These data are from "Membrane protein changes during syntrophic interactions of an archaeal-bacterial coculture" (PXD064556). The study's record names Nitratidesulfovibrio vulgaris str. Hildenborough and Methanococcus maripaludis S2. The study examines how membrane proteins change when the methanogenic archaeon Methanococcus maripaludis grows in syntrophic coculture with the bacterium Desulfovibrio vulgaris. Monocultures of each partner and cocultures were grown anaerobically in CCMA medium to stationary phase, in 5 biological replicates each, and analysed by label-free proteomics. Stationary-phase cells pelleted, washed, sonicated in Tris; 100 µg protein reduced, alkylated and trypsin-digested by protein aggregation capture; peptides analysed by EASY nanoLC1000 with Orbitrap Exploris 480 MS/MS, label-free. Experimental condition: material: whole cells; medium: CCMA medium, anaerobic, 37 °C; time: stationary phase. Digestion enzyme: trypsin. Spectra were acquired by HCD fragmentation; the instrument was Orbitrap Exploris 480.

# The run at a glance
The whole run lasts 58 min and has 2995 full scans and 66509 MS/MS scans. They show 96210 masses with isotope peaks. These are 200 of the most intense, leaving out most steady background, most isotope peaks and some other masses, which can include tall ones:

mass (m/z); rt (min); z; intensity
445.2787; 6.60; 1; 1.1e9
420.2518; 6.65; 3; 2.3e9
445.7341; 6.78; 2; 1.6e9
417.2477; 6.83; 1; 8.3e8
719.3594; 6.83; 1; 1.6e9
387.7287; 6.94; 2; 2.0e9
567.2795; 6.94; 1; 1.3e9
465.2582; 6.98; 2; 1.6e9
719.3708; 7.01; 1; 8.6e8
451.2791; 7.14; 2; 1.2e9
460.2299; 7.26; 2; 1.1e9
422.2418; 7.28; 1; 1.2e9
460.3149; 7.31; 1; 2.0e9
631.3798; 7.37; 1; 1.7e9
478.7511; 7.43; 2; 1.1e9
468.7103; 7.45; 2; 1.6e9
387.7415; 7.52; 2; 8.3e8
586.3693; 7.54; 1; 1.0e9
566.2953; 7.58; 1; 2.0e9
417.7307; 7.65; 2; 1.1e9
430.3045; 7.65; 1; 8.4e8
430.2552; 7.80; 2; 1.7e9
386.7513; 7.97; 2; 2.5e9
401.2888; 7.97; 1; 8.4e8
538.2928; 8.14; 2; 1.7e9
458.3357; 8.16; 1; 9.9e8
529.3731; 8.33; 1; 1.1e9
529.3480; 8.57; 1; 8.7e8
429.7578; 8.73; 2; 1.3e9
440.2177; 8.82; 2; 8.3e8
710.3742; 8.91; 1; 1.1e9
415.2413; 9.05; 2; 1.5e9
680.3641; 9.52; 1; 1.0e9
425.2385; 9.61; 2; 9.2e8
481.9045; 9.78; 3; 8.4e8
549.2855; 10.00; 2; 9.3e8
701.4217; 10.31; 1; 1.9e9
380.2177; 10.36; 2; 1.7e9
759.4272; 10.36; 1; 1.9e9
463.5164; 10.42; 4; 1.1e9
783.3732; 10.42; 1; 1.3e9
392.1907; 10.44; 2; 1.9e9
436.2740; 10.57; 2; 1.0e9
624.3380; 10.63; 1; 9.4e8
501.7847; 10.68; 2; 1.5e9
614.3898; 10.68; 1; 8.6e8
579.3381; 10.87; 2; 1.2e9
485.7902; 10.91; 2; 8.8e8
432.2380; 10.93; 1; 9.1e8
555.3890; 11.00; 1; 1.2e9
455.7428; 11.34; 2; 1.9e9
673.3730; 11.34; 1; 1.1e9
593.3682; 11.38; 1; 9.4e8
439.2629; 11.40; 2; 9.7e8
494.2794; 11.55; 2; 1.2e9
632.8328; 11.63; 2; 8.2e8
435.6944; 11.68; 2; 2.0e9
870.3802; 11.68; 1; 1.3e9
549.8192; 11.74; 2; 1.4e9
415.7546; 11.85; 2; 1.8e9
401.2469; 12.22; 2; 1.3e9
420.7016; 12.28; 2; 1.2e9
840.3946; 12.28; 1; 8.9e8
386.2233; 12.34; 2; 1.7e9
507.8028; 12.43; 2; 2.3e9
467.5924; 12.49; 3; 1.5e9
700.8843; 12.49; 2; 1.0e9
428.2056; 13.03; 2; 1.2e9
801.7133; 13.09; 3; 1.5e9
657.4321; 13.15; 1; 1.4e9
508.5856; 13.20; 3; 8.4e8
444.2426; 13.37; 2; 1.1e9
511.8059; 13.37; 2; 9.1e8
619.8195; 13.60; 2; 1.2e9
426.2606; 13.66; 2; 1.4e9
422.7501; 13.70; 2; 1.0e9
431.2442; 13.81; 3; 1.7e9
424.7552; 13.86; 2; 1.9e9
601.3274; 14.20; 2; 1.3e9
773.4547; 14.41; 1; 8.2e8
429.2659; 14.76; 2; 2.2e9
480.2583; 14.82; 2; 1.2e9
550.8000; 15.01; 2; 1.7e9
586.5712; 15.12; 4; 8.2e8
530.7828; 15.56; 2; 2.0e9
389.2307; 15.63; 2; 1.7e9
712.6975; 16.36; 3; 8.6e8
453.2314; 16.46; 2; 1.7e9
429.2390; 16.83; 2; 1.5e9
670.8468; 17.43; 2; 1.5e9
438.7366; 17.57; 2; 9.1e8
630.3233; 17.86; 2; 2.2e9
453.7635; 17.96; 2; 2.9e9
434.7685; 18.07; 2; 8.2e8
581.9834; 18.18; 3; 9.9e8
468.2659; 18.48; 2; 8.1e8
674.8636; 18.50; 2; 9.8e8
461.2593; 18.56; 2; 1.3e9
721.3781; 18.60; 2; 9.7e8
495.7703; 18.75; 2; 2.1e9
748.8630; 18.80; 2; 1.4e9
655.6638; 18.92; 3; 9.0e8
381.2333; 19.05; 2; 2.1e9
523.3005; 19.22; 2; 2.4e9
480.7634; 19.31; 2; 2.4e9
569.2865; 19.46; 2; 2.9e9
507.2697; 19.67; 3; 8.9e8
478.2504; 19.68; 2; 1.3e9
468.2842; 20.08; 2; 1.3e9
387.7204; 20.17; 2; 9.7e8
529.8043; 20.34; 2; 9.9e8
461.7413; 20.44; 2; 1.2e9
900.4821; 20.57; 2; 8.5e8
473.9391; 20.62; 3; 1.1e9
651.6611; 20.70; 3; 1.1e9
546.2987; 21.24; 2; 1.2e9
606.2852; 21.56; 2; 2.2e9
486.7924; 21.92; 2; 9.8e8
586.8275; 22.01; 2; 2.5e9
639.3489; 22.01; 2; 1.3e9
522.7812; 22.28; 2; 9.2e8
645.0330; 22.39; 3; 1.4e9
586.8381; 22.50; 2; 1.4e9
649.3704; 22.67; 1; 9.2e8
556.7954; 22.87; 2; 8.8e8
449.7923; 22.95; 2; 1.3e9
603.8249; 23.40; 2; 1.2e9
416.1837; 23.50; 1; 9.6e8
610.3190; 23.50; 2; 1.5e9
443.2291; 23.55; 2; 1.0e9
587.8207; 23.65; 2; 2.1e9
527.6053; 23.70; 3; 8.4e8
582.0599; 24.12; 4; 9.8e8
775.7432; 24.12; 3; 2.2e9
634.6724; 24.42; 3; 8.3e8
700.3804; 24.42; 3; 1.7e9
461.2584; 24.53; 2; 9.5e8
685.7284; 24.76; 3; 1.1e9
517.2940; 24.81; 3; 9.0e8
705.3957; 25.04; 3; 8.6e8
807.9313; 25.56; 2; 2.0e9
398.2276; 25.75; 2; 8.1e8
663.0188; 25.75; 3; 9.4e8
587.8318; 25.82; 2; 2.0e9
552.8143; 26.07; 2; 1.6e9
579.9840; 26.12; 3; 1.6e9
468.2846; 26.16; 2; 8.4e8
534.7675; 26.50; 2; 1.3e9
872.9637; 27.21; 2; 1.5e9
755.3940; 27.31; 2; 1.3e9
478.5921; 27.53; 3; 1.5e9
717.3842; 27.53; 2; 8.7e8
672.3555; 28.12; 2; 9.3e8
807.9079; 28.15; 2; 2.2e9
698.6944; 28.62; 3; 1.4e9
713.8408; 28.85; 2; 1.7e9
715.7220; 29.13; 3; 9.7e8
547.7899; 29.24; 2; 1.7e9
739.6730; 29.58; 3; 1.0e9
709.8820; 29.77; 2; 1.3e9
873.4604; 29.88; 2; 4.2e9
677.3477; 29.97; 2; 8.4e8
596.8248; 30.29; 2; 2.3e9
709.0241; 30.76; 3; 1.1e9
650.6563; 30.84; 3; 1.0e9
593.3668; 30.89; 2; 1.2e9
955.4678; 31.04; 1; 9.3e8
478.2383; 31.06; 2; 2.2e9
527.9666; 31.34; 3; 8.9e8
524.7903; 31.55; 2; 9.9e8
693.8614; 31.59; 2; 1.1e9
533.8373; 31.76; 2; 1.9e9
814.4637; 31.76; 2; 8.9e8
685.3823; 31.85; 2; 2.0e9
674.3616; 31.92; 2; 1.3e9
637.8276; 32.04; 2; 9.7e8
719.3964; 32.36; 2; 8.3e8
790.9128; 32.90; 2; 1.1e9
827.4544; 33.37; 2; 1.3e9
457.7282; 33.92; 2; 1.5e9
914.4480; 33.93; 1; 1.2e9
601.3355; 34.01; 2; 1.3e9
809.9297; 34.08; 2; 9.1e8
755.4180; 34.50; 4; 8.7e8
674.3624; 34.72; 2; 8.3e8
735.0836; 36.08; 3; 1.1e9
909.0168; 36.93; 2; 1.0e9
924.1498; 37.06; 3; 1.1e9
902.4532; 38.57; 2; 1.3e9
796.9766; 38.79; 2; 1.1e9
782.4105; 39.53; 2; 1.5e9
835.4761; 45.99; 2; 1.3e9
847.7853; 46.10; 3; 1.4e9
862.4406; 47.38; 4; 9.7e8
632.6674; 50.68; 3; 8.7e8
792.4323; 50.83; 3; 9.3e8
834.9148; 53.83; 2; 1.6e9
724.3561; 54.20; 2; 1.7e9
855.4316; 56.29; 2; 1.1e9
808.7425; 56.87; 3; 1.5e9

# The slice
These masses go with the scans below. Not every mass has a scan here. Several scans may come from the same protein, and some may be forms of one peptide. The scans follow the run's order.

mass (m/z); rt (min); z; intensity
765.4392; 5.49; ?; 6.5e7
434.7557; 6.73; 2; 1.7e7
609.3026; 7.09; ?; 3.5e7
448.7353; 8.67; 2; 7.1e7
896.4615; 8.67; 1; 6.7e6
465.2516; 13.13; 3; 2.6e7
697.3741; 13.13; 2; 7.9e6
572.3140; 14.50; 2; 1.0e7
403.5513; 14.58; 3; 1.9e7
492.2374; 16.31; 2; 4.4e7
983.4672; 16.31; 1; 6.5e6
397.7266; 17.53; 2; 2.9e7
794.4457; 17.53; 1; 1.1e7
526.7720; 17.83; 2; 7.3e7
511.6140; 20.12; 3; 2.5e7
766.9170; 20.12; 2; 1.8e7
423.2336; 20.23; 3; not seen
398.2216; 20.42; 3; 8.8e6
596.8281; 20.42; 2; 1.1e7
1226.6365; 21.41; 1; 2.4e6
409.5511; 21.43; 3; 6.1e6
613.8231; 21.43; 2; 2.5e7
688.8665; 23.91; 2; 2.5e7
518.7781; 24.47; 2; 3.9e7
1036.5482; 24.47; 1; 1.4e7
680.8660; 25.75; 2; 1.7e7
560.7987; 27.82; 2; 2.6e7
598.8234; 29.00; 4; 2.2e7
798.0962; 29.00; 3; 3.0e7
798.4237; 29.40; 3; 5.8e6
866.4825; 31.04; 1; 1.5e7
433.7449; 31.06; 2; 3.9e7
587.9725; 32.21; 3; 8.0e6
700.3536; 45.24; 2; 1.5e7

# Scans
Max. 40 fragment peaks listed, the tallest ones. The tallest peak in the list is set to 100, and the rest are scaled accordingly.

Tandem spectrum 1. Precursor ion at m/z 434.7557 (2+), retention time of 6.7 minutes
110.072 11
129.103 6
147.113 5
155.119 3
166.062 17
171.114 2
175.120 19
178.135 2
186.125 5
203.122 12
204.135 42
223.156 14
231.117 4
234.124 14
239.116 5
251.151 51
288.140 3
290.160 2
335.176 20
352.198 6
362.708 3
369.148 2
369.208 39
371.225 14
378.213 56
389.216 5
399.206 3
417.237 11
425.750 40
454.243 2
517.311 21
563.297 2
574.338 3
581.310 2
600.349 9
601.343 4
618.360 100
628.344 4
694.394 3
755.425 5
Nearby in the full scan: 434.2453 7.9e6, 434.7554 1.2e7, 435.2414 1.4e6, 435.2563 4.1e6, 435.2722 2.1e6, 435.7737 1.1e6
Ion assignments: 110.07 [immonium H]; 175.12 [y1]; 223.16 [a2]; 239.12 [int HT]; 251.15 [b2]; 352.20 [b3]; 369.21 [y6-H2O 2+]; 378.21 [y6 2+]; 389.22 [y3]; 425.75 [p-H2O 2+]; 517.31 [y4]; 600.35 [y5-H2O]; 618.36 [y5]; 694.39 [b6]; 755.43 [y6]
Peptide matches: {"LHTKVDR": "99%"}
Source protein: UspA domain-containing protein (DVU_0742, Q72E37, Nitratidesulfovibrio vulgaris)

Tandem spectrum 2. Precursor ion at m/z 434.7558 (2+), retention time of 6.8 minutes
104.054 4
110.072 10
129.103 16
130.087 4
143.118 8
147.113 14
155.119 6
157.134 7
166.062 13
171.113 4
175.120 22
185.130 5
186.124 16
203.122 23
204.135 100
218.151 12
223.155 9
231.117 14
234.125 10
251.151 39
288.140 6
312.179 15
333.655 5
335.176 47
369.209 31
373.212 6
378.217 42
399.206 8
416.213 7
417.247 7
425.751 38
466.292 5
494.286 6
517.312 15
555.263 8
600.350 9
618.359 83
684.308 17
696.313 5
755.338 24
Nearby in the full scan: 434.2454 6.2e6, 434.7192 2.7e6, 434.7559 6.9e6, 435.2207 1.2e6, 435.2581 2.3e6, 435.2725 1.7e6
The same precursor as scan 1 and at about the same time. Recurring here: scan 1's b2, y1, y4, y5 and y6 2+.
Ion assignments: 110.07 [immonium H]; 175.12 [y1]; 223.16 [a2]; 251.15 [b2]; 369.21 [y6-H2O 2+]; 378.22 [y6 2+]; 425.75 [p-H2O 2+]; 517.31 [y4]; 600.35 [y5-H2O]; 618.36 [y5]
Peptide matches: {"LHTKVDR": "95%"}
Source protein: UspA domain-containing protein (DVU_0742, Q72E37, Nitratidesulfovibrio vulgaris)

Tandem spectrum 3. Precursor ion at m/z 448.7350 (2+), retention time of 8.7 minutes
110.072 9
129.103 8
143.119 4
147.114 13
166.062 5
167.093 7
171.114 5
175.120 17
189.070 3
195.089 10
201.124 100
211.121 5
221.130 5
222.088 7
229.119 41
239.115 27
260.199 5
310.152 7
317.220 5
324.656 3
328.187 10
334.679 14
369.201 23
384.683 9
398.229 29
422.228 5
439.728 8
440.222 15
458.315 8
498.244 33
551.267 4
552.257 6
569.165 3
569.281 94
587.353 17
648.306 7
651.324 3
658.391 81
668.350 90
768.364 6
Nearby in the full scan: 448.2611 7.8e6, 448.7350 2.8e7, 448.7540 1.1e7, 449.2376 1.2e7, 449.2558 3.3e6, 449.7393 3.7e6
Ion assignments: 110.07 [immonium H]; 143.12 [int VA-CO]; 167.09 [int GH-CO]; 171.11 [int VA]; 175.12 [y1]; 195.09 [int GH]; 201.12 [a2]; 229.12 [b2]; 328.19 [b3]; 334.68 [y6 2+]; 369.20 [y3]; 439.73 [p-H2O 2+]; 440.22 [p-NH3 2+]; 498.24 [y4]; 551.27 [y5-H2O]; 552.26 [y5-NH3]; 569.28 [y5]; 651.32 [y6-NH3]; 668.35 [y6]
Peptide matches: {"DIVAEGHR": "99%"}
Source protein: UspA domain-containing protein (DVU_0742, Q72E37, Nitratidesulfovibrio vulgaris)

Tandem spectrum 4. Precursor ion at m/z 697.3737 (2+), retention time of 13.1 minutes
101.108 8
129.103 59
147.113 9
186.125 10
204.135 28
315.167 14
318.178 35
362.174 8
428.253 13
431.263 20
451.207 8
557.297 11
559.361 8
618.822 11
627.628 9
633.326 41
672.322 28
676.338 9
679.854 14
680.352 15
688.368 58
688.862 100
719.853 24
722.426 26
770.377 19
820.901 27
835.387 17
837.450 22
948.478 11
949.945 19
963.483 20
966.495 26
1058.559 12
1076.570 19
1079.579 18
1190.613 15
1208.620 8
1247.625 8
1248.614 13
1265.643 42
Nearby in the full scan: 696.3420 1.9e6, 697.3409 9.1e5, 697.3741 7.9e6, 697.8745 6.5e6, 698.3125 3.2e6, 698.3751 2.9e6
Ion assignments: 101.11 [a1]; 129.10 [y1-H2O]; 147.11 [y1]; 186.13 [b2]; 204.14 [y2]; 315.17 [b3]; 318.18 [y3]; 428.25 [b4]; 431.26 [y4]; 557.30 [b5]; 559.36 [y5]; 633.33 [y11 2+]; 672.32 [b6]; 688.37 [p-H2O 2+]; 688.86 [p-NH3 2+]; 722.43 [y6]; 835.39 [b7]; 837.45 [y7]; 948.48 [y8-H2O]; 963.48 [b8]; 966.50 [y8]; 1058.56 [b9-H2O]; 1076.57 [b9]; 1079.58 [y9]; 1190.61 [b10]; 1208.62 [y10]; 1247.63 [b11]; 1248.61 [y11-NH3]; 1265.64 [y11]
Peptide matches: {"KGELEDYKLNGK": "99%"}
Source protein: Transcriptional regulator (MMP1213, Q6LXY1, Methanococcus maripaludis)

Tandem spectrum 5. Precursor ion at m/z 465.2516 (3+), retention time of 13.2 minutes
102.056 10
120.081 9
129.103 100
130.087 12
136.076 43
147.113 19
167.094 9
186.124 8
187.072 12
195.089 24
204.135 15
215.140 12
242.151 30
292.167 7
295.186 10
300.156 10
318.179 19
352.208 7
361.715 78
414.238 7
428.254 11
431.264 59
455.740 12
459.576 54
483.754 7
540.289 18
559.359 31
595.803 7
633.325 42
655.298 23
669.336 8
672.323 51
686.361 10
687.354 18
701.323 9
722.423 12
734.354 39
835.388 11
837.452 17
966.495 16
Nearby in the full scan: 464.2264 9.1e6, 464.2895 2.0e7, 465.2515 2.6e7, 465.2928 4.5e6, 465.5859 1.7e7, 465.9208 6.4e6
The same neutral mass as scan 4, in a different charge state and at about the same time. The peaks in common include that scan's y2, y3, y4, y5, y6, y7, y8 and y11 2+.
Ion assignments: 102.06 [immonium E]; 129.10 [y1-H2O]; 130.09 [y1-NH3]; 136.08 [immonium Y]; 147.11 [y1]; 186.12 [b2]; 187.07 [int GE]; 204.14 [y2]; 292.17 [int YK]; 300.16 [int GEL]; 318.18 [y3]; 361.72 [y6 2+]; 414.24 [y4-NH3]; 428.25 [b4]; 431.26 [y4]; 459.58 [p-NH3 3+]; 483.75 [y8 2+]; 540.29 [y9 2+]; 559.36 [y5]; 633.33 [y11 2+]; 655.30 [b6-NH3]; 672.32 [b6]; 722.42 [y6]; 835.39 [b7]; 837.45 [y7]; 966.50 [y8]
Peptide matches: {"KGELEDYKLNGK": "99%"}
Source protein: Transcriptional regulator (MMP1213, Q6LXY1, Methanococcus maripaludis)

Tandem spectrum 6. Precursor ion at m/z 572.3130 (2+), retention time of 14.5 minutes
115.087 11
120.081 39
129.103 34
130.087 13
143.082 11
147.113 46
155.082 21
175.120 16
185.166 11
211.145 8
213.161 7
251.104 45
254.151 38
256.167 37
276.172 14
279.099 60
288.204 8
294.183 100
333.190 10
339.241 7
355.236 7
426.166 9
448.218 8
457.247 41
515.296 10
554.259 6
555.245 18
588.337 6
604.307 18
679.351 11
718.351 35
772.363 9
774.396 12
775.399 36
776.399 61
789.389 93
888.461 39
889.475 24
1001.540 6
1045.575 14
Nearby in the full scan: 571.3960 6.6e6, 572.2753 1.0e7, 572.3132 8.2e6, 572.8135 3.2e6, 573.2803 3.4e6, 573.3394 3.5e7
Ion assignments: 115.09 [a2]; 143.08 [b2]; 175.12 [y1]; 256.17 [b3]; 333.19 [y3]; 355.24 [b4]; 448.22 [y4]; 604.31 [y6]; 718.35 [y7]; 772.36 [y8-NH3]; 789.39 [y8]; 888.46 [y9]; 1001.54 [y10]
Peptide matches: {"AALVANGVDASR": "99%"}
Source protein: UspA domain-containing protein (DVU_0742, Q72E37, Nitratidesulfovibrio vulgaris)

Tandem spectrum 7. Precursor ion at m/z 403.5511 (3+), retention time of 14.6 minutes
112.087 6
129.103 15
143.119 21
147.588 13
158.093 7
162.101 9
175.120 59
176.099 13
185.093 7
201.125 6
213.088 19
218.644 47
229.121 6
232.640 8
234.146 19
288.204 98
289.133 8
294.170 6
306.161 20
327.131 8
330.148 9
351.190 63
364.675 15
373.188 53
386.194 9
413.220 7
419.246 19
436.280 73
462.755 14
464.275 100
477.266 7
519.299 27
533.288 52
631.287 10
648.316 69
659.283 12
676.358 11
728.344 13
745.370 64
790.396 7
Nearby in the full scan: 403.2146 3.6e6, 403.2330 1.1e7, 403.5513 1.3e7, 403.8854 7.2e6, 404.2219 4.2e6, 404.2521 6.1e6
Ion assignments: 112.09 [immonium R-NH3]; 147.59 [b2 2+]; 158.09 [y1-NH3]; 175.12 [y1]; 176.10 [b3 2+]; 185.09 [int PD-CO]; 213.09 [int PD]; 232.64 [b4 2+]; 289.13 [y2-NH3]; 294.17 [b2]; 306.16 [y2]; 327.13 [int PDN]; 351.19 [b3]; 364.68 [y6-NH3 2+]; 373.19 [y6 2+]; 419.25 [y3]; 436.28 [a4]; 464.28 [b4]; 533.29 [y4]; 631.29 [y5-NH3]; 648.32 [y5]; 676.36 [b6]; 728.34 [y6-NH3]; 745.37 [y6]; 790.40 [b7]
Peptide matches: {"RHGLPDNLMR": "99%"}
Source protein: UspA domain-containing protein (DVU_0742, Q72E37, Nitratidesulfovibrio vulgaris)

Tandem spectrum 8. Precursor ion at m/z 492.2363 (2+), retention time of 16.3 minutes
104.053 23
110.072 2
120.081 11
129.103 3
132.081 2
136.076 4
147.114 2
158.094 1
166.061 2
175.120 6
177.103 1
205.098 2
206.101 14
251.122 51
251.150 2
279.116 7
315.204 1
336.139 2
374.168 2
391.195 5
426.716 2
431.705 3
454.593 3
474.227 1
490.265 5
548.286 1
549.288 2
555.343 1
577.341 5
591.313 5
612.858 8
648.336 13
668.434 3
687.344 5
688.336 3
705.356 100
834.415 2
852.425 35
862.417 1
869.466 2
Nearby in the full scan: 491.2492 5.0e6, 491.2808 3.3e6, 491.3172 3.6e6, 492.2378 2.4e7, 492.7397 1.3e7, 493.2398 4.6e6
Ion assignments: 104.05 [immonium M]; 120.08 [immonium F]; 158.09 [y1-NH3]; 175.12 [y1]; 177.10 [int FG-CO]; 205.10 [int FG]; 251.12 [a2]; 279.12 [b2]; 336.14 [b3]; 374.17 [y3-NH3]; 391.20 [y3]; 426.72 [y8 2+]; 490.27 [y4]; 591.31 [y5]; 648.34 [y6]; 687.34 [y7-H2O]; 705.36 [y7]; 834.42 [y8-H2O]; 852.43 [y8]
Peptide matches: {"MFGGTVSER": "99%"}
Source protein: UspA domain-containing protein (DVU_0742, Q72E37, Nitratidesulfovibrio vulgaris)

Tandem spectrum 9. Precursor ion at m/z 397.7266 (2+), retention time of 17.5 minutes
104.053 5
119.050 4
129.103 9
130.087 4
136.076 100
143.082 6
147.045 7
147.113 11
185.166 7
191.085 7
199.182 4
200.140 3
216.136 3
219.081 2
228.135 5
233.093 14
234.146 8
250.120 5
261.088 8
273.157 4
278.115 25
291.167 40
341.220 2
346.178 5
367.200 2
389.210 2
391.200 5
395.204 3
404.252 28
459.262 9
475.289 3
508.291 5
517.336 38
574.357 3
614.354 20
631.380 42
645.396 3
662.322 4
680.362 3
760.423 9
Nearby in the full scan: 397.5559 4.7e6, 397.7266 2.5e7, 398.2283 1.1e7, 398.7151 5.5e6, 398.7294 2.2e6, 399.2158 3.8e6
Ion assignments: 129.10 [y1-H2O]; 130.09 [y1-NH3]; 136.08 [immonium Y]; 147.11 [y1]; 200.14 [int NL-CO]; 216.14 [y2-H2O]; 228.14 [int NL]; 234.15 [y2]; 250.12 [a2]; 261.09 [b2-NH3]; 273.16 [y3-H2O]; 278.12 [b2]; 291.17 [y3]; 341.22 [int NLI]; 389.21 [p-NH3 2+]; 391.20 [b3]; 404.25 [y4]; 517.34 [y5]; 614.35 [y6-NH3]; 631.38 [y6]
Peptide matches: {"YNLIGSK": "99%"}
Source protein: Transcriptional regulator (MMP1213, Q6LXY1, Methanococcus maripaludis)
Probable co-eluting peptide: VLSMDAVEKAK/3 at m/z 397.56, with 475.29 [y4]; 574.36 [y5]; 645.40 [y6]; 760.42 [y7]

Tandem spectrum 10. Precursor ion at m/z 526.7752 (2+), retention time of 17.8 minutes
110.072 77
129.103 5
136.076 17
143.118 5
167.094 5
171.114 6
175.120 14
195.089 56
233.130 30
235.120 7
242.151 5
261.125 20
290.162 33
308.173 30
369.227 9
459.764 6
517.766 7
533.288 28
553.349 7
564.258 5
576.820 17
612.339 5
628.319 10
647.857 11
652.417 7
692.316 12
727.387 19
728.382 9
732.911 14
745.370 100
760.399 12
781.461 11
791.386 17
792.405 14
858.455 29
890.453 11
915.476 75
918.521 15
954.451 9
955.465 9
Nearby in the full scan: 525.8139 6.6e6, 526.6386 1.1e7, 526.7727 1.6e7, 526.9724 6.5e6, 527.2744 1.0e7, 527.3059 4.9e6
Compared with scan 7, this peptide measures about 156.10 Da lighter. The peaks in common include that scan's y1, y4 and y6. Moved by the same mass: that scan's b3 to 195.09 (b2 here), b4 to 308.17 (b3 here).
Ion assignments: 110.07 [immonium H]; 167.09 [a2]; 175.12 [y1]; 195.09 [b2]; 290.16 [b3-H2O]; 308.17 [b3]; 517.77 [p-H2O 2+]; 533.29 [y4]; 745.37 [y6]; 858.46 [y7]; 915.48 [y8]
Peptide matches: {"HGLPDNLMR": "99%"}
Source protein: UspA domain-containing protein (DVU_0742, Q72E37, Nitratidesulfovibrio vulgaris)
Probable co-eluting peptide: LGLAAPHHEVLAPPR/3 at m/z 526.64, with 171.11 [b2]; 369.23 [y3]; 553.35 [y5]; 652.42 [y6]; 781.46 [y7]; 918.52 [y8]

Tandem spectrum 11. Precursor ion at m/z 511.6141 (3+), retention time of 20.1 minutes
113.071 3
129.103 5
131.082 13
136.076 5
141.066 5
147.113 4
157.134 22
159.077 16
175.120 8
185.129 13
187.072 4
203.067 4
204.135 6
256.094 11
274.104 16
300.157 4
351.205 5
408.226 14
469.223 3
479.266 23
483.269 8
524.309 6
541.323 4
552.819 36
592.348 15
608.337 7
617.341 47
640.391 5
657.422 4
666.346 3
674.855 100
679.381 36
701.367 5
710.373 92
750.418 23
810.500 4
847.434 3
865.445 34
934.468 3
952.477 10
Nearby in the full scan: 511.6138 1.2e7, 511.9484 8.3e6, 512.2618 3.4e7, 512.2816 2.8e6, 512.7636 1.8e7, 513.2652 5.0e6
Ion assignments: 136.08 [immonium Y]; 157.13 [a2]; 175.12 [y1]; 185.13 [b2]; 187.07 [int AD]; 300.16 [b3]; 524.31 [y10 2+]; 541.32 [y5-NH3]; 552.82 [y11 2+]; 608.34 [y12-H2O 2+]; 617.34 [y12 2+]; 640.39 [y6-NH3]; 657.42 [y6]; 666.35 [y13-NH3 2+]; 674.86 [y13 2+]; 701.37 [y14-H2O 2+]; 710.37 [y14 2+]; 810.50 [y8-NH3]
Peptide matches: {"IADEGGYAVVAVGRR": "99%"}
Source protein: UspA domain-containing protein (DVU_0742, Q72E37, Nitratidesulfovibrio vulgaris)
Probable co-eluting peptide: ASDASLAGFGK/2 at m/z 512.26, with 147.11 [y1]; 159.08 [b2]; 204.14 [y2]; 274.10 [b3]; 351.21 [y3]; 408.23 [y4]; 479.27 [y5]; 592.35 [y6]; 679.38 [y7]; 750.42 [y8]; 865.45 [y9]; 952.48 [y10]

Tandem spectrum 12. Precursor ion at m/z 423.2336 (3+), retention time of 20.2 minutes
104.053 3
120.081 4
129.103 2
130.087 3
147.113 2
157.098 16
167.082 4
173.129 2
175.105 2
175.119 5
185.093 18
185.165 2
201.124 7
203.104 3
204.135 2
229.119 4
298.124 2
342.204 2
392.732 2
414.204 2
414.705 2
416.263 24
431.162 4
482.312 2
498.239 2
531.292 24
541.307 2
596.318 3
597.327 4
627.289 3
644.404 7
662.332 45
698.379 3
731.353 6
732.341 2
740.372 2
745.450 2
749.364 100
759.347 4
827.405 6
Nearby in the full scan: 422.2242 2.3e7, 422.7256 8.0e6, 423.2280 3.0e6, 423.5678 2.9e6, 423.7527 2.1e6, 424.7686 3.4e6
Ion assignments: 175.12 [y1]; 201.12 [a2]; 229.12 [b2]; 414.20 [y7 2+]; 498.24 [y4]; 627.29 [y5]; 740.37 [y6]; 827.41 [y7]
Peptide matches: {"VEVLSLEAHDR": "90%"}
Source protein: UspA domain-containing protein (DVU_0742, Q72E37, Nitratidesulfovibrio vulgaris)

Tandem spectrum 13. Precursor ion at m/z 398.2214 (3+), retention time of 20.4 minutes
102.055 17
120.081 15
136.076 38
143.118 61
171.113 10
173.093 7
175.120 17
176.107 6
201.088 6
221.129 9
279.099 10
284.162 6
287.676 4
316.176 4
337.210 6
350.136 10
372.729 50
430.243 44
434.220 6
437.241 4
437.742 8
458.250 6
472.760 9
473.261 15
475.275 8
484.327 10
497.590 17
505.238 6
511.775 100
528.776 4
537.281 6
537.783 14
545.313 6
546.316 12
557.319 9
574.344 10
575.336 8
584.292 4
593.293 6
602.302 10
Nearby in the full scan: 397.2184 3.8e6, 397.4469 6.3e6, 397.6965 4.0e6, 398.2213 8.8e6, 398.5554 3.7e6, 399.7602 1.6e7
Ion assignments: 136.08 [immonium Y]; 143.12 [a2]; 171.11 [b2]; 175.12 [y1]; 279.10 [int YD]; 287.68 [y5 2+]; 337.21 [y6 2+]; 350.14 [int YDA]; 372.73 [y7 2+]; 430.24 [y8 2+]; 458.25 [y4-NH3]; 475.28 [y4]; 511.78 [y9 2+]; 557.32 [y5-NH3]; 574.34 [y5]
Peptide matches: {"GLYDAVVSGRR": "99%"}
Source protein: UspA domain-containing protein (DVU_0742, Q72E37, Nitratidesulfovibrio vulgaris)

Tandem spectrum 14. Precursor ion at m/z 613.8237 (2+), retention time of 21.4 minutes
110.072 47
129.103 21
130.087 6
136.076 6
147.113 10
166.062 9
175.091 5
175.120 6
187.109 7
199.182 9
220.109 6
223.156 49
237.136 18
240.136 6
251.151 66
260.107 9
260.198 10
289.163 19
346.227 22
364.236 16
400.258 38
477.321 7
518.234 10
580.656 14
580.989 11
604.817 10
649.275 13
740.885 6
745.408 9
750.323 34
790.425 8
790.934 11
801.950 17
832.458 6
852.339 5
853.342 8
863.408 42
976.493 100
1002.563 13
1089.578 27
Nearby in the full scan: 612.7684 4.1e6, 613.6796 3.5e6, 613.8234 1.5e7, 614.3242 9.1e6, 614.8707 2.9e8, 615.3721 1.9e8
Ion assignments: 110.07 [immonium H]; 175.12 [y1]; 223.16 [a2]; 251.15 [b2]; 289.16 [y3]; 346.23 [b3-H2O]; 364.24 [b3]; 477.32 [b4]; 518.23 [y6]; 604.82 [p-H2O 2+]; 649.28 [y7]; 750.32 [y8]; 863.41 [y9]; 976.49 [y10]; 1089.58 [y11]
Peptide matches: {"HLLLTMGGDGGR": "99%"}
Source protein: UspA domain-containing protein (DVU_0742, Q72E37, Nitratidesulfovibrio vulgaris)

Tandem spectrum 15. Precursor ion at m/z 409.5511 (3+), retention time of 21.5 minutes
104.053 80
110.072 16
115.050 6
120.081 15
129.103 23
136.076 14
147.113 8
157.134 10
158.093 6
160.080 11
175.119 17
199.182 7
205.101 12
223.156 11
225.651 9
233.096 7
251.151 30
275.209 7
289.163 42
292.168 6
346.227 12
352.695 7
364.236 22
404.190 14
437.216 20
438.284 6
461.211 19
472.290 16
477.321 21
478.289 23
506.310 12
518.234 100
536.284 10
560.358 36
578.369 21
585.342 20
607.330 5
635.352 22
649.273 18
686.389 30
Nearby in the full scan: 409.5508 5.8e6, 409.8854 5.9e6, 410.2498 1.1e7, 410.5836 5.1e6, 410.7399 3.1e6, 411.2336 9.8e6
Same neutral mass as scan 14, at another charge and at about the same time. Shared peaks include that scan's b2, b3, b4, y1, y3, y6 and y7.
Ion assignments: 104.05 [immonium M]; 110.07 [immonium H]; 115.05 [int GG]; 158.09 [y1-NH3]; 175.12 [y1]; 205.10 [int TM-CO]; 223.16 [a2]; 233.10 [int TM]; 251.15 [b2]; 289.16 [y3]; 346.23 [b3-H2O]; 364.24 [b3]; 404.19 [y4]; 461.21 [y5]; 477.32 [b4]; 518.23 [y6]; 536.28 [y11-H2O 2+]; 560.36 [b5-H2O]; 578.37 [b5]; 649.27 [y7]
Peptide matches: {"HLLLTMGGDGGR": "99%"}
Source protein: UspA domain-containing protein (DVU_0742, Q72E37, Nitratidesulfovibrio vulgaris)

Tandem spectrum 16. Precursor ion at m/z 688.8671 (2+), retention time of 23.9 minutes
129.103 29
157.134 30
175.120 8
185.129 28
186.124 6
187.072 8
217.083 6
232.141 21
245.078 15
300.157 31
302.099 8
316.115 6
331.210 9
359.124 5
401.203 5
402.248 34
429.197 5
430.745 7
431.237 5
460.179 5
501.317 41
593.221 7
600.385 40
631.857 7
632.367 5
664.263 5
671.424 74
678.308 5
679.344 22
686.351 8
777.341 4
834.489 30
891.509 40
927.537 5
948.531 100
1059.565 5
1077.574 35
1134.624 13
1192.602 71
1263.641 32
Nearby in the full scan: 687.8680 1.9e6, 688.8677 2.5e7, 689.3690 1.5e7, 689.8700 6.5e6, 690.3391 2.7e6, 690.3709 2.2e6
Compared with scan 11, the neutral mass is about 156.10 Da lighter. Shared peaks include that scan's b2, b3 and y1. Shifted by that mass: that scan's y6 to 501.32 (y5 here).
Ion assignments: 157.13 [a2]; 175.12 [y1]; 185.13 [b2]; 187.07 [int AD]; 217.08 [int DE-CO]; 232.14 [y2]; 245.08 [int DE]; 300.16 [b3]; 302.10 [int DEG]; 316.12 [int ADE]; 331.21 [y3]; 359.12 [int DEGG]; 401.20 [a4]; 402.25 [y4]; 429.20 [b4]; 501.32 [y5]; 600.39 [y6]; 671.42 [y7]; 777.34 [b8]; 834.49 [y8]; 891.51 [y9]; 948.53 [y10]; 1059.57 [y11-H2O]; 1077.57 [y11]; 1192.60 [y12]; 1263.64 [y13]
Peptide matches: {"IADEGGYAVVAVGR": "99%"}
Source protein: UspA domain-containing protein (DVU_0742, Q72E37, Nitratidesulfovibrio vulgaris)

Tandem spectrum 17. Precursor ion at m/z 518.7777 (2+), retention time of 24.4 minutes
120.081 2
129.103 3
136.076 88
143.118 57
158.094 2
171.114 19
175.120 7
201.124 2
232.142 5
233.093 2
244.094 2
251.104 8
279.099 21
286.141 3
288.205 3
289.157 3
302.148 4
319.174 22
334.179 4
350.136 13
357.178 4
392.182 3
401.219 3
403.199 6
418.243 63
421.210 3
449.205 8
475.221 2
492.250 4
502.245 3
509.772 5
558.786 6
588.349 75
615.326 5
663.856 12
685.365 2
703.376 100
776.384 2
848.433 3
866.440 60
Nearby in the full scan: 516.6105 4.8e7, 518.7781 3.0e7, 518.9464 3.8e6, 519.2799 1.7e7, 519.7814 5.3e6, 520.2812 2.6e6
Relative to scan 13, this peptide measures about 156.10 Da lighter. The peaks in common include scan 13's b2 and y1. Shifted by that mass: scan 13's y4 to 319.17 (y3 here), y5 to 418.24 (y4 here).
Ion assignments: 136.08 [immonium Y]; 143.12 [a2]; 158.09 [y1-NH3]; 171.11 [b2]; 175.12 [y1]; 232.14 [y2]; 251.10 [int YD-CO]; 279.10 [int YD]; 286.14 [int DAV]; 302.15 [y3-NH3]; 319.17 [y3]; 334.18 [b3]; 350.14 [int YDA]; 392.18 [int LYD]; 401.22 [y4-NH3]; 418.24 [y4]; 421.21 [a4]; 449.21 [b4]; 509.77 [p-H2O 2+]; 588.35 [y6]; 685.37 [y7-H2O]; 703.38 [y7]; 848.43 [y8-H2O]; 866.44 [y8]
Peptide matches: {"GLYDAVVSGR": "99%"}
Source protein: UspA domain-containing protein (DVU_0742, Q72E37, Nitratidesulfovibrio vulgaris)

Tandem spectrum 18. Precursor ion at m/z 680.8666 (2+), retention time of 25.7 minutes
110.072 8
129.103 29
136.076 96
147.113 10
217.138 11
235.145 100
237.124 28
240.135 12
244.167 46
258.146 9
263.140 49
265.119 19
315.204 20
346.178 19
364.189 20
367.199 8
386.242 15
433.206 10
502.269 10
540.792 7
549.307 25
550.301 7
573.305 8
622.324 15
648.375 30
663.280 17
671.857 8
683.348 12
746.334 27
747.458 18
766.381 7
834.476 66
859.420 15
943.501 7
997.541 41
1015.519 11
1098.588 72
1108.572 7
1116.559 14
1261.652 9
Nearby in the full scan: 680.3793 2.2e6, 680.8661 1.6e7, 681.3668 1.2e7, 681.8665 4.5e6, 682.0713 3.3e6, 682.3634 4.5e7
Ion assignments: 129.10 [y1-H2O]; 136.08 [immonium Y]; 147.11 [y1]; 235.15 [a2]; 237.12 [int YT-CO]; 240.14 [int AAP]; 244.17 [y2]; 263.14 [b2]; 265.12 [int YT]; 315.20 [y3]; 346.18 [b3-H2O]; 364.19 [b3]; 386.24 [y4]; 540.79 [y10-H2O 2+]; 549.31 [y5]; 622.32 [y11-H2O 2+]; 648.38 [y6]; 671.86 [p-H2O 2+]; 834.48 [y8]; 997.54 [y9]; 1098.59 [y10]; 1261.65 [y11]
Peptide matches: {"VYTYSVVYAAPK": "99%"}
Source protein: Transcriptional regulator (MMP1213, Q6LXY1, Methanococcus maripaludis)

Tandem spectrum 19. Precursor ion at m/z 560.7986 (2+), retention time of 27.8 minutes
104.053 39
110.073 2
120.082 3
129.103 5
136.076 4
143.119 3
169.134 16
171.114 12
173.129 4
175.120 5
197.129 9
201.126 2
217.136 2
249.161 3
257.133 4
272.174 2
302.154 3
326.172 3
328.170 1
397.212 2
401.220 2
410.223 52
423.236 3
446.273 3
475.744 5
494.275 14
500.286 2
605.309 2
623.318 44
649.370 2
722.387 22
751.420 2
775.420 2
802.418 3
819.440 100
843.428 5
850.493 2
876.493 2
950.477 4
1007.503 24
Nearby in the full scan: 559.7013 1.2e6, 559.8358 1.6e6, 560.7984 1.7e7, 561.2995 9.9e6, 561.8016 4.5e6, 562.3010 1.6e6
Ion assignments: 104.05 [immonium M]; 120.08 [immonium F]; 143.12 [a2]; 169.13 [int PV-CO]; 171.11 [b2]; 175.12 [y1]; 197.13 [int PV]; 302.15 [b3]; 326.17 [int PVE]; 328.17 [int MPV]; 397.21 [int PVEA]; 401.22 [y7-H2O 2+]; 410.22 [y7 2+]; 423.24 [y3]; 475.74 [y8 2+]; 494.28 [y4]; 605.31 [y5-H2O]; 623.32 [y5]; 722.39 [y6]; 802.42 [y7-NH3]; 819.44 [y7]; 950.48 [y8]; 1007.50 [y9]
Peptide matches: {"IGMPVEATFR": "99%"}
Source protein: Transcriptional regulator (MMP1213, Q6LXY1, Methanococcus maripaludis)

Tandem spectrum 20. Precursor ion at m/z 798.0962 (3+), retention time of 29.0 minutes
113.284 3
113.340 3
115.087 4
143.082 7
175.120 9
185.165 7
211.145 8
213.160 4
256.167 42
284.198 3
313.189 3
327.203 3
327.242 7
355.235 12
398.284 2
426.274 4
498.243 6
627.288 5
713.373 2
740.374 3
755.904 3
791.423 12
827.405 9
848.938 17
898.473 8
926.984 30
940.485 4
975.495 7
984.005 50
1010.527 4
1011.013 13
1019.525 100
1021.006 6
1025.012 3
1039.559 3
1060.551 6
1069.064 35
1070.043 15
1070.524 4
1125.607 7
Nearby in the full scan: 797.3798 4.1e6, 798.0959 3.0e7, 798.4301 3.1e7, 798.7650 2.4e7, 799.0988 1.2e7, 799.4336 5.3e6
Compared with scan 12, the neutral mass is about 1124.59 Da heavier. Recurring here: that scan's y1, y4, y5, y6 and y7.
Ion assignments: 115.09 [a2]; 143.08 [b2]; 175.12 [y1]; 185.17 [int LV-CO]; 213.16 [int LV]; 256.17 [b3]; 284.20 [int ALV]; 327.24 [a4]; 355.24 [b4]; 426.27 [b5]; 498.24 [y4]; 627.29 [y5]; 740.37 [y6]; 755.90 [y13 2+]; 791.42 [y14 2+]; 827.41 [y7]; 848.94 [y15 2+]; 898.47 [y16 2+]; 926.98 [y17 2+]; 940.49 [y8]; 975.50 [y18-NH3 2+]; 984.01 [y18 2+]; 1010.53 [y19-H2O 2+]; 1011.01 [y19-NH3 2+]; 1019.53 [y19 2+]; 1039.56 [y9]; 1060.55 [y20-NH3 2+]; 1069.06 [y20 2+]; 1125.61 [b12]
Peptide matches: {"AALVANGVDASRVEVLSLEAHDR": "99%"}
Source protein: UspA domain-containing protein (DVU_0742, Q72E37, Nitratidesulfovibrio vulgaris)

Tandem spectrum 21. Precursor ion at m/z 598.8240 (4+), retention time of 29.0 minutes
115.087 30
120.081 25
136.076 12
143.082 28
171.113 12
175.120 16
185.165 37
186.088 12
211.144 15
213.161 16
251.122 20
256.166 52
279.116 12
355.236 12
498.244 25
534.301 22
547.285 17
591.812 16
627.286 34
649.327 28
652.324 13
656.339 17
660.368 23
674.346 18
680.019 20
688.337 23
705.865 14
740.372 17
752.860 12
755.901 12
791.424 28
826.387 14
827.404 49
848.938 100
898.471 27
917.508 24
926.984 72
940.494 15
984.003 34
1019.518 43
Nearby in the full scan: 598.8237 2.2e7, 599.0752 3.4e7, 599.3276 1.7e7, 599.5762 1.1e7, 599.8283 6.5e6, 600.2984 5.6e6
The same neutral mass as scan 20, in a different charge state and at about the same time. The peaks in common include scan 20's y8, y13 2+, y14 2+, y15 2+, y16 2+, y17 2+, y18 2+ and y19 2+.
Ion assignments: 115.09 [a2]; 143.08 [b2]; 171.11 [int VA]; 175.12 [y1]; 185.17 [int LV-CO]; 186.09 [int AN]; 213.16 [int LV]; 256.17 [b3]; 355.24 [b4]; 498.24 [y4]; 627.29 [y5]; 656.34 [y18 3+]; 680.02 [y19 3+]; 740.37 [y6]; 755.90 [y13 2+]; 791.42 [y14 2+]; 827.40 [y7]; 848.94 [y15 2+]; 898.47 [y16 2+]; 926.98 [y17 2+]; 940.49 [y8]; 984.00 [y18 2+]; 1019.52 [y19 2+]
Peptide matches: {"AALVANGVDASRVEVLSLEAHDR": "99%"}
Source protein: UspA domain-containing protein (DVU_0742, Q72E37, Nitratidesulfovibrio vulgaris)

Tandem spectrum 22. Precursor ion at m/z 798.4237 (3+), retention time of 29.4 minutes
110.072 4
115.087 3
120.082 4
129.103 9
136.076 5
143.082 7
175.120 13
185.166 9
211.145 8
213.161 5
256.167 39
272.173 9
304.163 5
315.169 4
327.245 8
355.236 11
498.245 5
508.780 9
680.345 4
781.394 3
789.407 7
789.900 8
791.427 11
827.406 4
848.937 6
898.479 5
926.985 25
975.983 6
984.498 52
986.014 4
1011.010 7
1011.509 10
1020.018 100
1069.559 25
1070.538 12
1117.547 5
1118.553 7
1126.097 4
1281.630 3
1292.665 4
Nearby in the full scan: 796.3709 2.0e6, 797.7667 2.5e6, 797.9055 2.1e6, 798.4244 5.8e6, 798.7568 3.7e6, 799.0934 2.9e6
Compared with scan 21, this peptide measures about 0.98 Da heavier. Recurring here: that scan's b4, y1, y4, y7, y14 2+, y15 2+, y16 2+ and y17 2+. Moved by the same mass, divided by the ion's charge: scan 21's y18 2+ to 984.50, y19 2+ to 1020.02.
Ion assignments: 110.07 [immonium H]; 115.09 [a2]; 143.08 [b2]; 175.12 [y1]; 185.17 [int LV-CO]; 213.16 [int LV]; 256.17 [b3]; 355.24 [b4]; 498.25 [y4]; 791.43 [y14 2+]; 827.41 [y7]; 848.94 [y15 2+]; 898.48 [y16 2+]; 926.99 [y17 2+]; 975.98 [y18-NH3 2+]; 984.50 [y18 2+]; 1011.01 [y19-H2O 2+]; 1011.51 [y19-NH3 2+]; 1020.02 [y19 2+]; 1069.56 [y20 2+]; 1126.10 [y21 2+]
Peptide matches: {"AALVAN[Deamidated]GVDASRVEVLSLEAHDR": "99%"}
Source protein: UspA domain-containing protein (DVU_0742, Q72E37, Nitratidesulfovibrio vulgaris)

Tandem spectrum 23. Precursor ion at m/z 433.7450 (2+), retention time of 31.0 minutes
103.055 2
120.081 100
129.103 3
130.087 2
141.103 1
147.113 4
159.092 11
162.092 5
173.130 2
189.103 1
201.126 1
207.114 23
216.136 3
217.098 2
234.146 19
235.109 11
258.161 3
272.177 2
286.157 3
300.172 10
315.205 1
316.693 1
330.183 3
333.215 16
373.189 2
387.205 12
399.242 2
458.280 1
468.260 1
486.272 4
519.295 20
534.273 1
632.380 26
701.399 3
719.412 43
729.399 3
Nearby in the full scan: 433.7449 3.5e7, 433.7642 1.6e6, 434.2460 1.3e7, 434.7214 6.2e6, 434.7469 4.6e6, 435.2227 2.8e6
Ion assignments: 120.08 [immonium F]; 129.10 [y1-H2O]; 130.09 [y1-NH3]; 147.11 [y1]; 159.09 [immonium W]; 173.13 [int SL-CO]; 201.13 [int SL]; 207.11 [a2]; 216.14 [y2-H2O]; 217.10 [b2-H2O]; 234.15 [y2]; 235.11 [b2]; 258.16 [int WV-CO]; 272.18 [int LW-CO]; 286.16 [int WV]; 300.17 [int LW]; 315.21 [y3-H2O]; 316.69 [y5 2+]; 330.18 [b3-H2O]; 333.22 [y3]; 373.19 [int WVS]; 387.21 [int SLW]; 399.24 [int LWV]; 486.27 [int SLWV]; 519.30 [y4]; 534.27 [b4]; 632.38 [y5]; 701.40 [y6-H2O]; 719.41 [y6]
Peptide matches: {"FSLWVSK": "99%"}
Source protein: UspA domain-containing protein (DVU_0742, Q72E37, Nitratidesulfovibrio vulgaris)

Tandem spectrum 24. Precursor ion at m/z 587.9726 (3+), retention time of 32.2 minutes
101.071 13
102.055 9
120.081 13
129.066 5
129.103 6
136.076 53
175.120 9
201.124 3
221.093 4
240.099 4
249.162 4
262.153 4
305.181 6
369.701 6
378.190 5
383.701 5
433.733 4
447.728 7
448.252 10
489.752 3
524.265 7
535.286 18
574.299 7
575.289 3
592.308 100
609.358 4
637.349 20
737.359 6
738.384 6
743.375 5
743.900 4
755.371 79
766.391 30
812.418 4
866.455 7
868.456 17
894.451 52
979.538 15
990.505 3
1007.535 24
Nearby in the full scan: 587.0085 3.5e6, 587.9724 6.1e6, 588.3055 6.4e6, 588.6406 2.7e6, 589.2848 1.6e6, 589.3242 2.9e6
Ion assignments: 101.07 [immonium Q]; 102.06 [immonium E]; 120.08 [immonium F]; 136.08 [immonium Y]; 175.12 [y1]; 221.09 [int YG]; 262.15 [y2]; 378.19 [y7 2+]; 383.70 [b6 2+]; 447.73 [b7 2+]; 448.25 [y4]; 489.75 [y9-H2O 2+]; 524.27 [b4]; 535.29 [y5]; 574.30 [y6-H2O]; 592.31 [y6]; 609.36 [a5]; 637.35 [b5]; 737.36 [y7-H2O]; 755.37 [y7]; 766.39 [b6]; 866.46 [a7]; 868.46 [y8]; 894.45 [b7]; 979.54 [a8]; 990.51 [b8-NH3]; 1007.54 [b8]
Peptide matches: {"YRGFLEQLYGSSVSR": "99%"}
Source protein: UspA domain-containing protein (DVU_0742, Q72E37, Nitratidesulfovibrio vulgaris)

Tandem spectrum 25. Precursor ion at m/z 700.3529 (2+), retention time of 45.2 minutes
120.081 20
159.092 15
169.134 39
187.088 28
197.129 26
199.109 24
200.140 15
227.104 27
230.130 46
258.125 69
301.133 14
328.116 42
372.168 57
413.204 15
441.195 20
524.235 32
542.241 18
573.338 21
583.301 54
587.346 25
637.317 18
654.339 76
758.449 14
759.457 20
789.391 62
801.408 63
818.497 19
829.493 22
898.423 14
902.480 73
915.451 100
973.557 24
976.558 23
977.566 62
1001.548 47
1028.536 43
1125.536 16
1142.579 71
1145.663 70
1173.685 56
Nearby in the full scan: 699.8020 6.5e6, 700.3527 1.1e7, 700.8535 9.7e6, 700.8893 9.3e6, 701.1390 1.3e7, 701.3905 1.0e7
Ion assignments: 120.08 [immonium F]; 159.09 [immonium W]; 230.13 [a2]; 258.13 [b2]; 301.13 [int WN]; 372.17 [b3]; 583.30 [y5]; 637.32 [y6-NH3]; 654.34 [y6]; 801.41 [y7]; 898.42 [y8-NH3]; 915.45 [y8]; 1028.54 [y9]; 1142.58 [y10]
Peptide matches: {"AWNLNFAGGFFR": "99%"}
Source protein: UspA domain-containing protein (DVU_0742, Q72E37, Nitratidesulfovibrio vulgaris)
Probable co-eluting peptide: AFIERGDLVPDDITIPMVLETLKSK/4 at m/z 700.89, with 789.39 [b7]; 818.50 [y7]; 902.48 [b8]; 1001.55 [b9]; 1145.66 [y10]

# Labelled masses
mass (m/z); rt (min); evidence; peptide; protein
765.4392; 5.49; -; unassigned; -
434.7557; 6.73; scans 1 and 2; LHTKVDR; UspA domain-containing protein (Q72E37)
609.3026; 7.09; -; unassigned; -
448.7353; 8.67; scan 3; DIVAEGHR; UspA domain-containing protein (Q72E37)
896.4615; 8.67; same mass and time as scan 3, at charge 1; DIVAEGHR; UspA domain-containing protein (Q72E37)
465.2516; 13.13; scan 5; KGELEDYKLNGK; Transcriptional regulator (Q6LXY1)
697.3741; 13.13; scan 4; KGELEDYKLNGK; Transcriptional regulator (Q6LXY1)
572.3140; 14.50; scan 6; AALVANGVDASR; UspA domain-containing protein (Q72E37)
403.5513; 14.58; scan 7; RHGLPDNLMR; UspA domain-containing protein (Q72E37)
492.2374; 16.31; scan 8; MFGGTVSER; UspA domain-containing protein (Q72E37)
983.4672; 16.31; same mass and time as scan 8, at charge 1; MFGGTVSER; UspA domain-containing protein (Q72E37)
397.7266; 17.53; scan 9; YNLIGSK; Transcriptional regulator (Q6LXY1)
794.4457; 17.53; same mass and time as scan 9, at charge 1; YNLIGSK; Transcriptional regulator (Q6LXY1)
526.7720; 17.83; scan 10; HGLPDNLMR; UspA domain-containing protein (Q72E37)
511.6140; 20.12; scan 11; IADEGGYAVVAVGRR; UspA domain-containing protein (Q72E37)
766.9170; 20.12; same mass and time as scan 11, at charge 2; IADEGGYAVVAVGRR; UspA domain-containing protein (Q72E37)
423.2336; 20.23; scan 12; VEVLSLEAHDR; UspA domain-containing protein (Q72E37)
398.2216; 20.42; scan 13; GLYDAVVSGRR; UspA domain-containing protein (Q72E37)
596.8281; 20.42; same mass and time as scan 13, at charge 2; GLYDAVVSGRR; UspA domain-containing protein (Q72E37)
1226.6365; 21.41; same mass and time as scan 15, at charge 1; HLLLTMGGDGGR; UspA domain-containing protein (Q72E37)
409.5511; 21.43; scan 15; HLLLTMGGDGGR; UspA domain-containing protein (Q72E37)
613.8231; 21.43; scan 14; HLLLTMGGDGGR; UspA domain-containing protein (Q72E37)
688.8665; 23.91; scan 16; IADEGGYAVVAVGR; UspA domain-containing protein (Q72E37)
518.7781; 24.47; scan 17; GLYDAVVSGR; UspA domain-containing protein (Q72E37)
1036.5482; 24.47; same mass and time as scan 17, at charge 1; GLYDAVVSGR; UspA domain-containing protein (Q72E37)
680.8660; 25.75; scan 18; VYTYSVVYAAPK; Transcriptional regulator (Q6LXY1)
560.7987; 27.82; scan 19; IGMPVEATFR; Transcriptional regulator (Q6LXY1)
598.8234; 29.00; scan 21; AALVANGVDASRVEVLSLEAHDR; UspA domain-containing protein (Q72E37)
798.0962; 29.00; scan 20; AALVANGVDASRVEVLSLEAHDR; UspA domain-containing protein (Q72E37)
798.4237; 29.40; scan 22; AALVAN[Deamidated]GVDASRVEVLSLEAHDR; UspA domain-containing protein (Q72E37)
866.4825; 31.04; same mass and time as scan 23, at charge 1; FSLWVSK; UspA domain-containing protein (Q72E37)
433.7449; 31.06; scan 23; FSLWVSK; UspA domain-containing protein (Q72E37)
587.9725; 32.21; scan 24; YRGFLEQLYGSSVSR; UspA domain-containing protein (Q72E37)
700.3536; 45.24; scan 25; AWNLNFAGGFFR; UspA domain-containing protein (Q72E37)

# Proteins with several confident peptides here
- Scans 1, 2, 3, 6, 7, 8, 10, 11, 12, 13, 14, 15, 16, 17, 20, 21, 22, 23, 24 and 25: 16 peptides of UspA domain-containing protein (DVU_0742, Q72E37, Nitratidesulfovibrio vulgaris). These scans cover residues 4-27, 96-129, 202-224, 231-254 and 256-278 of its 278 residues.
- Scans 4, 5, 9, 18 and 19: 4 peptides of Transcriptional regulator (MMP1213, Q6LXY1, Methanococcus maripaludis). These scans cover residues 13-19, 40-51, 54-65 and 99-108 of its 130 residues.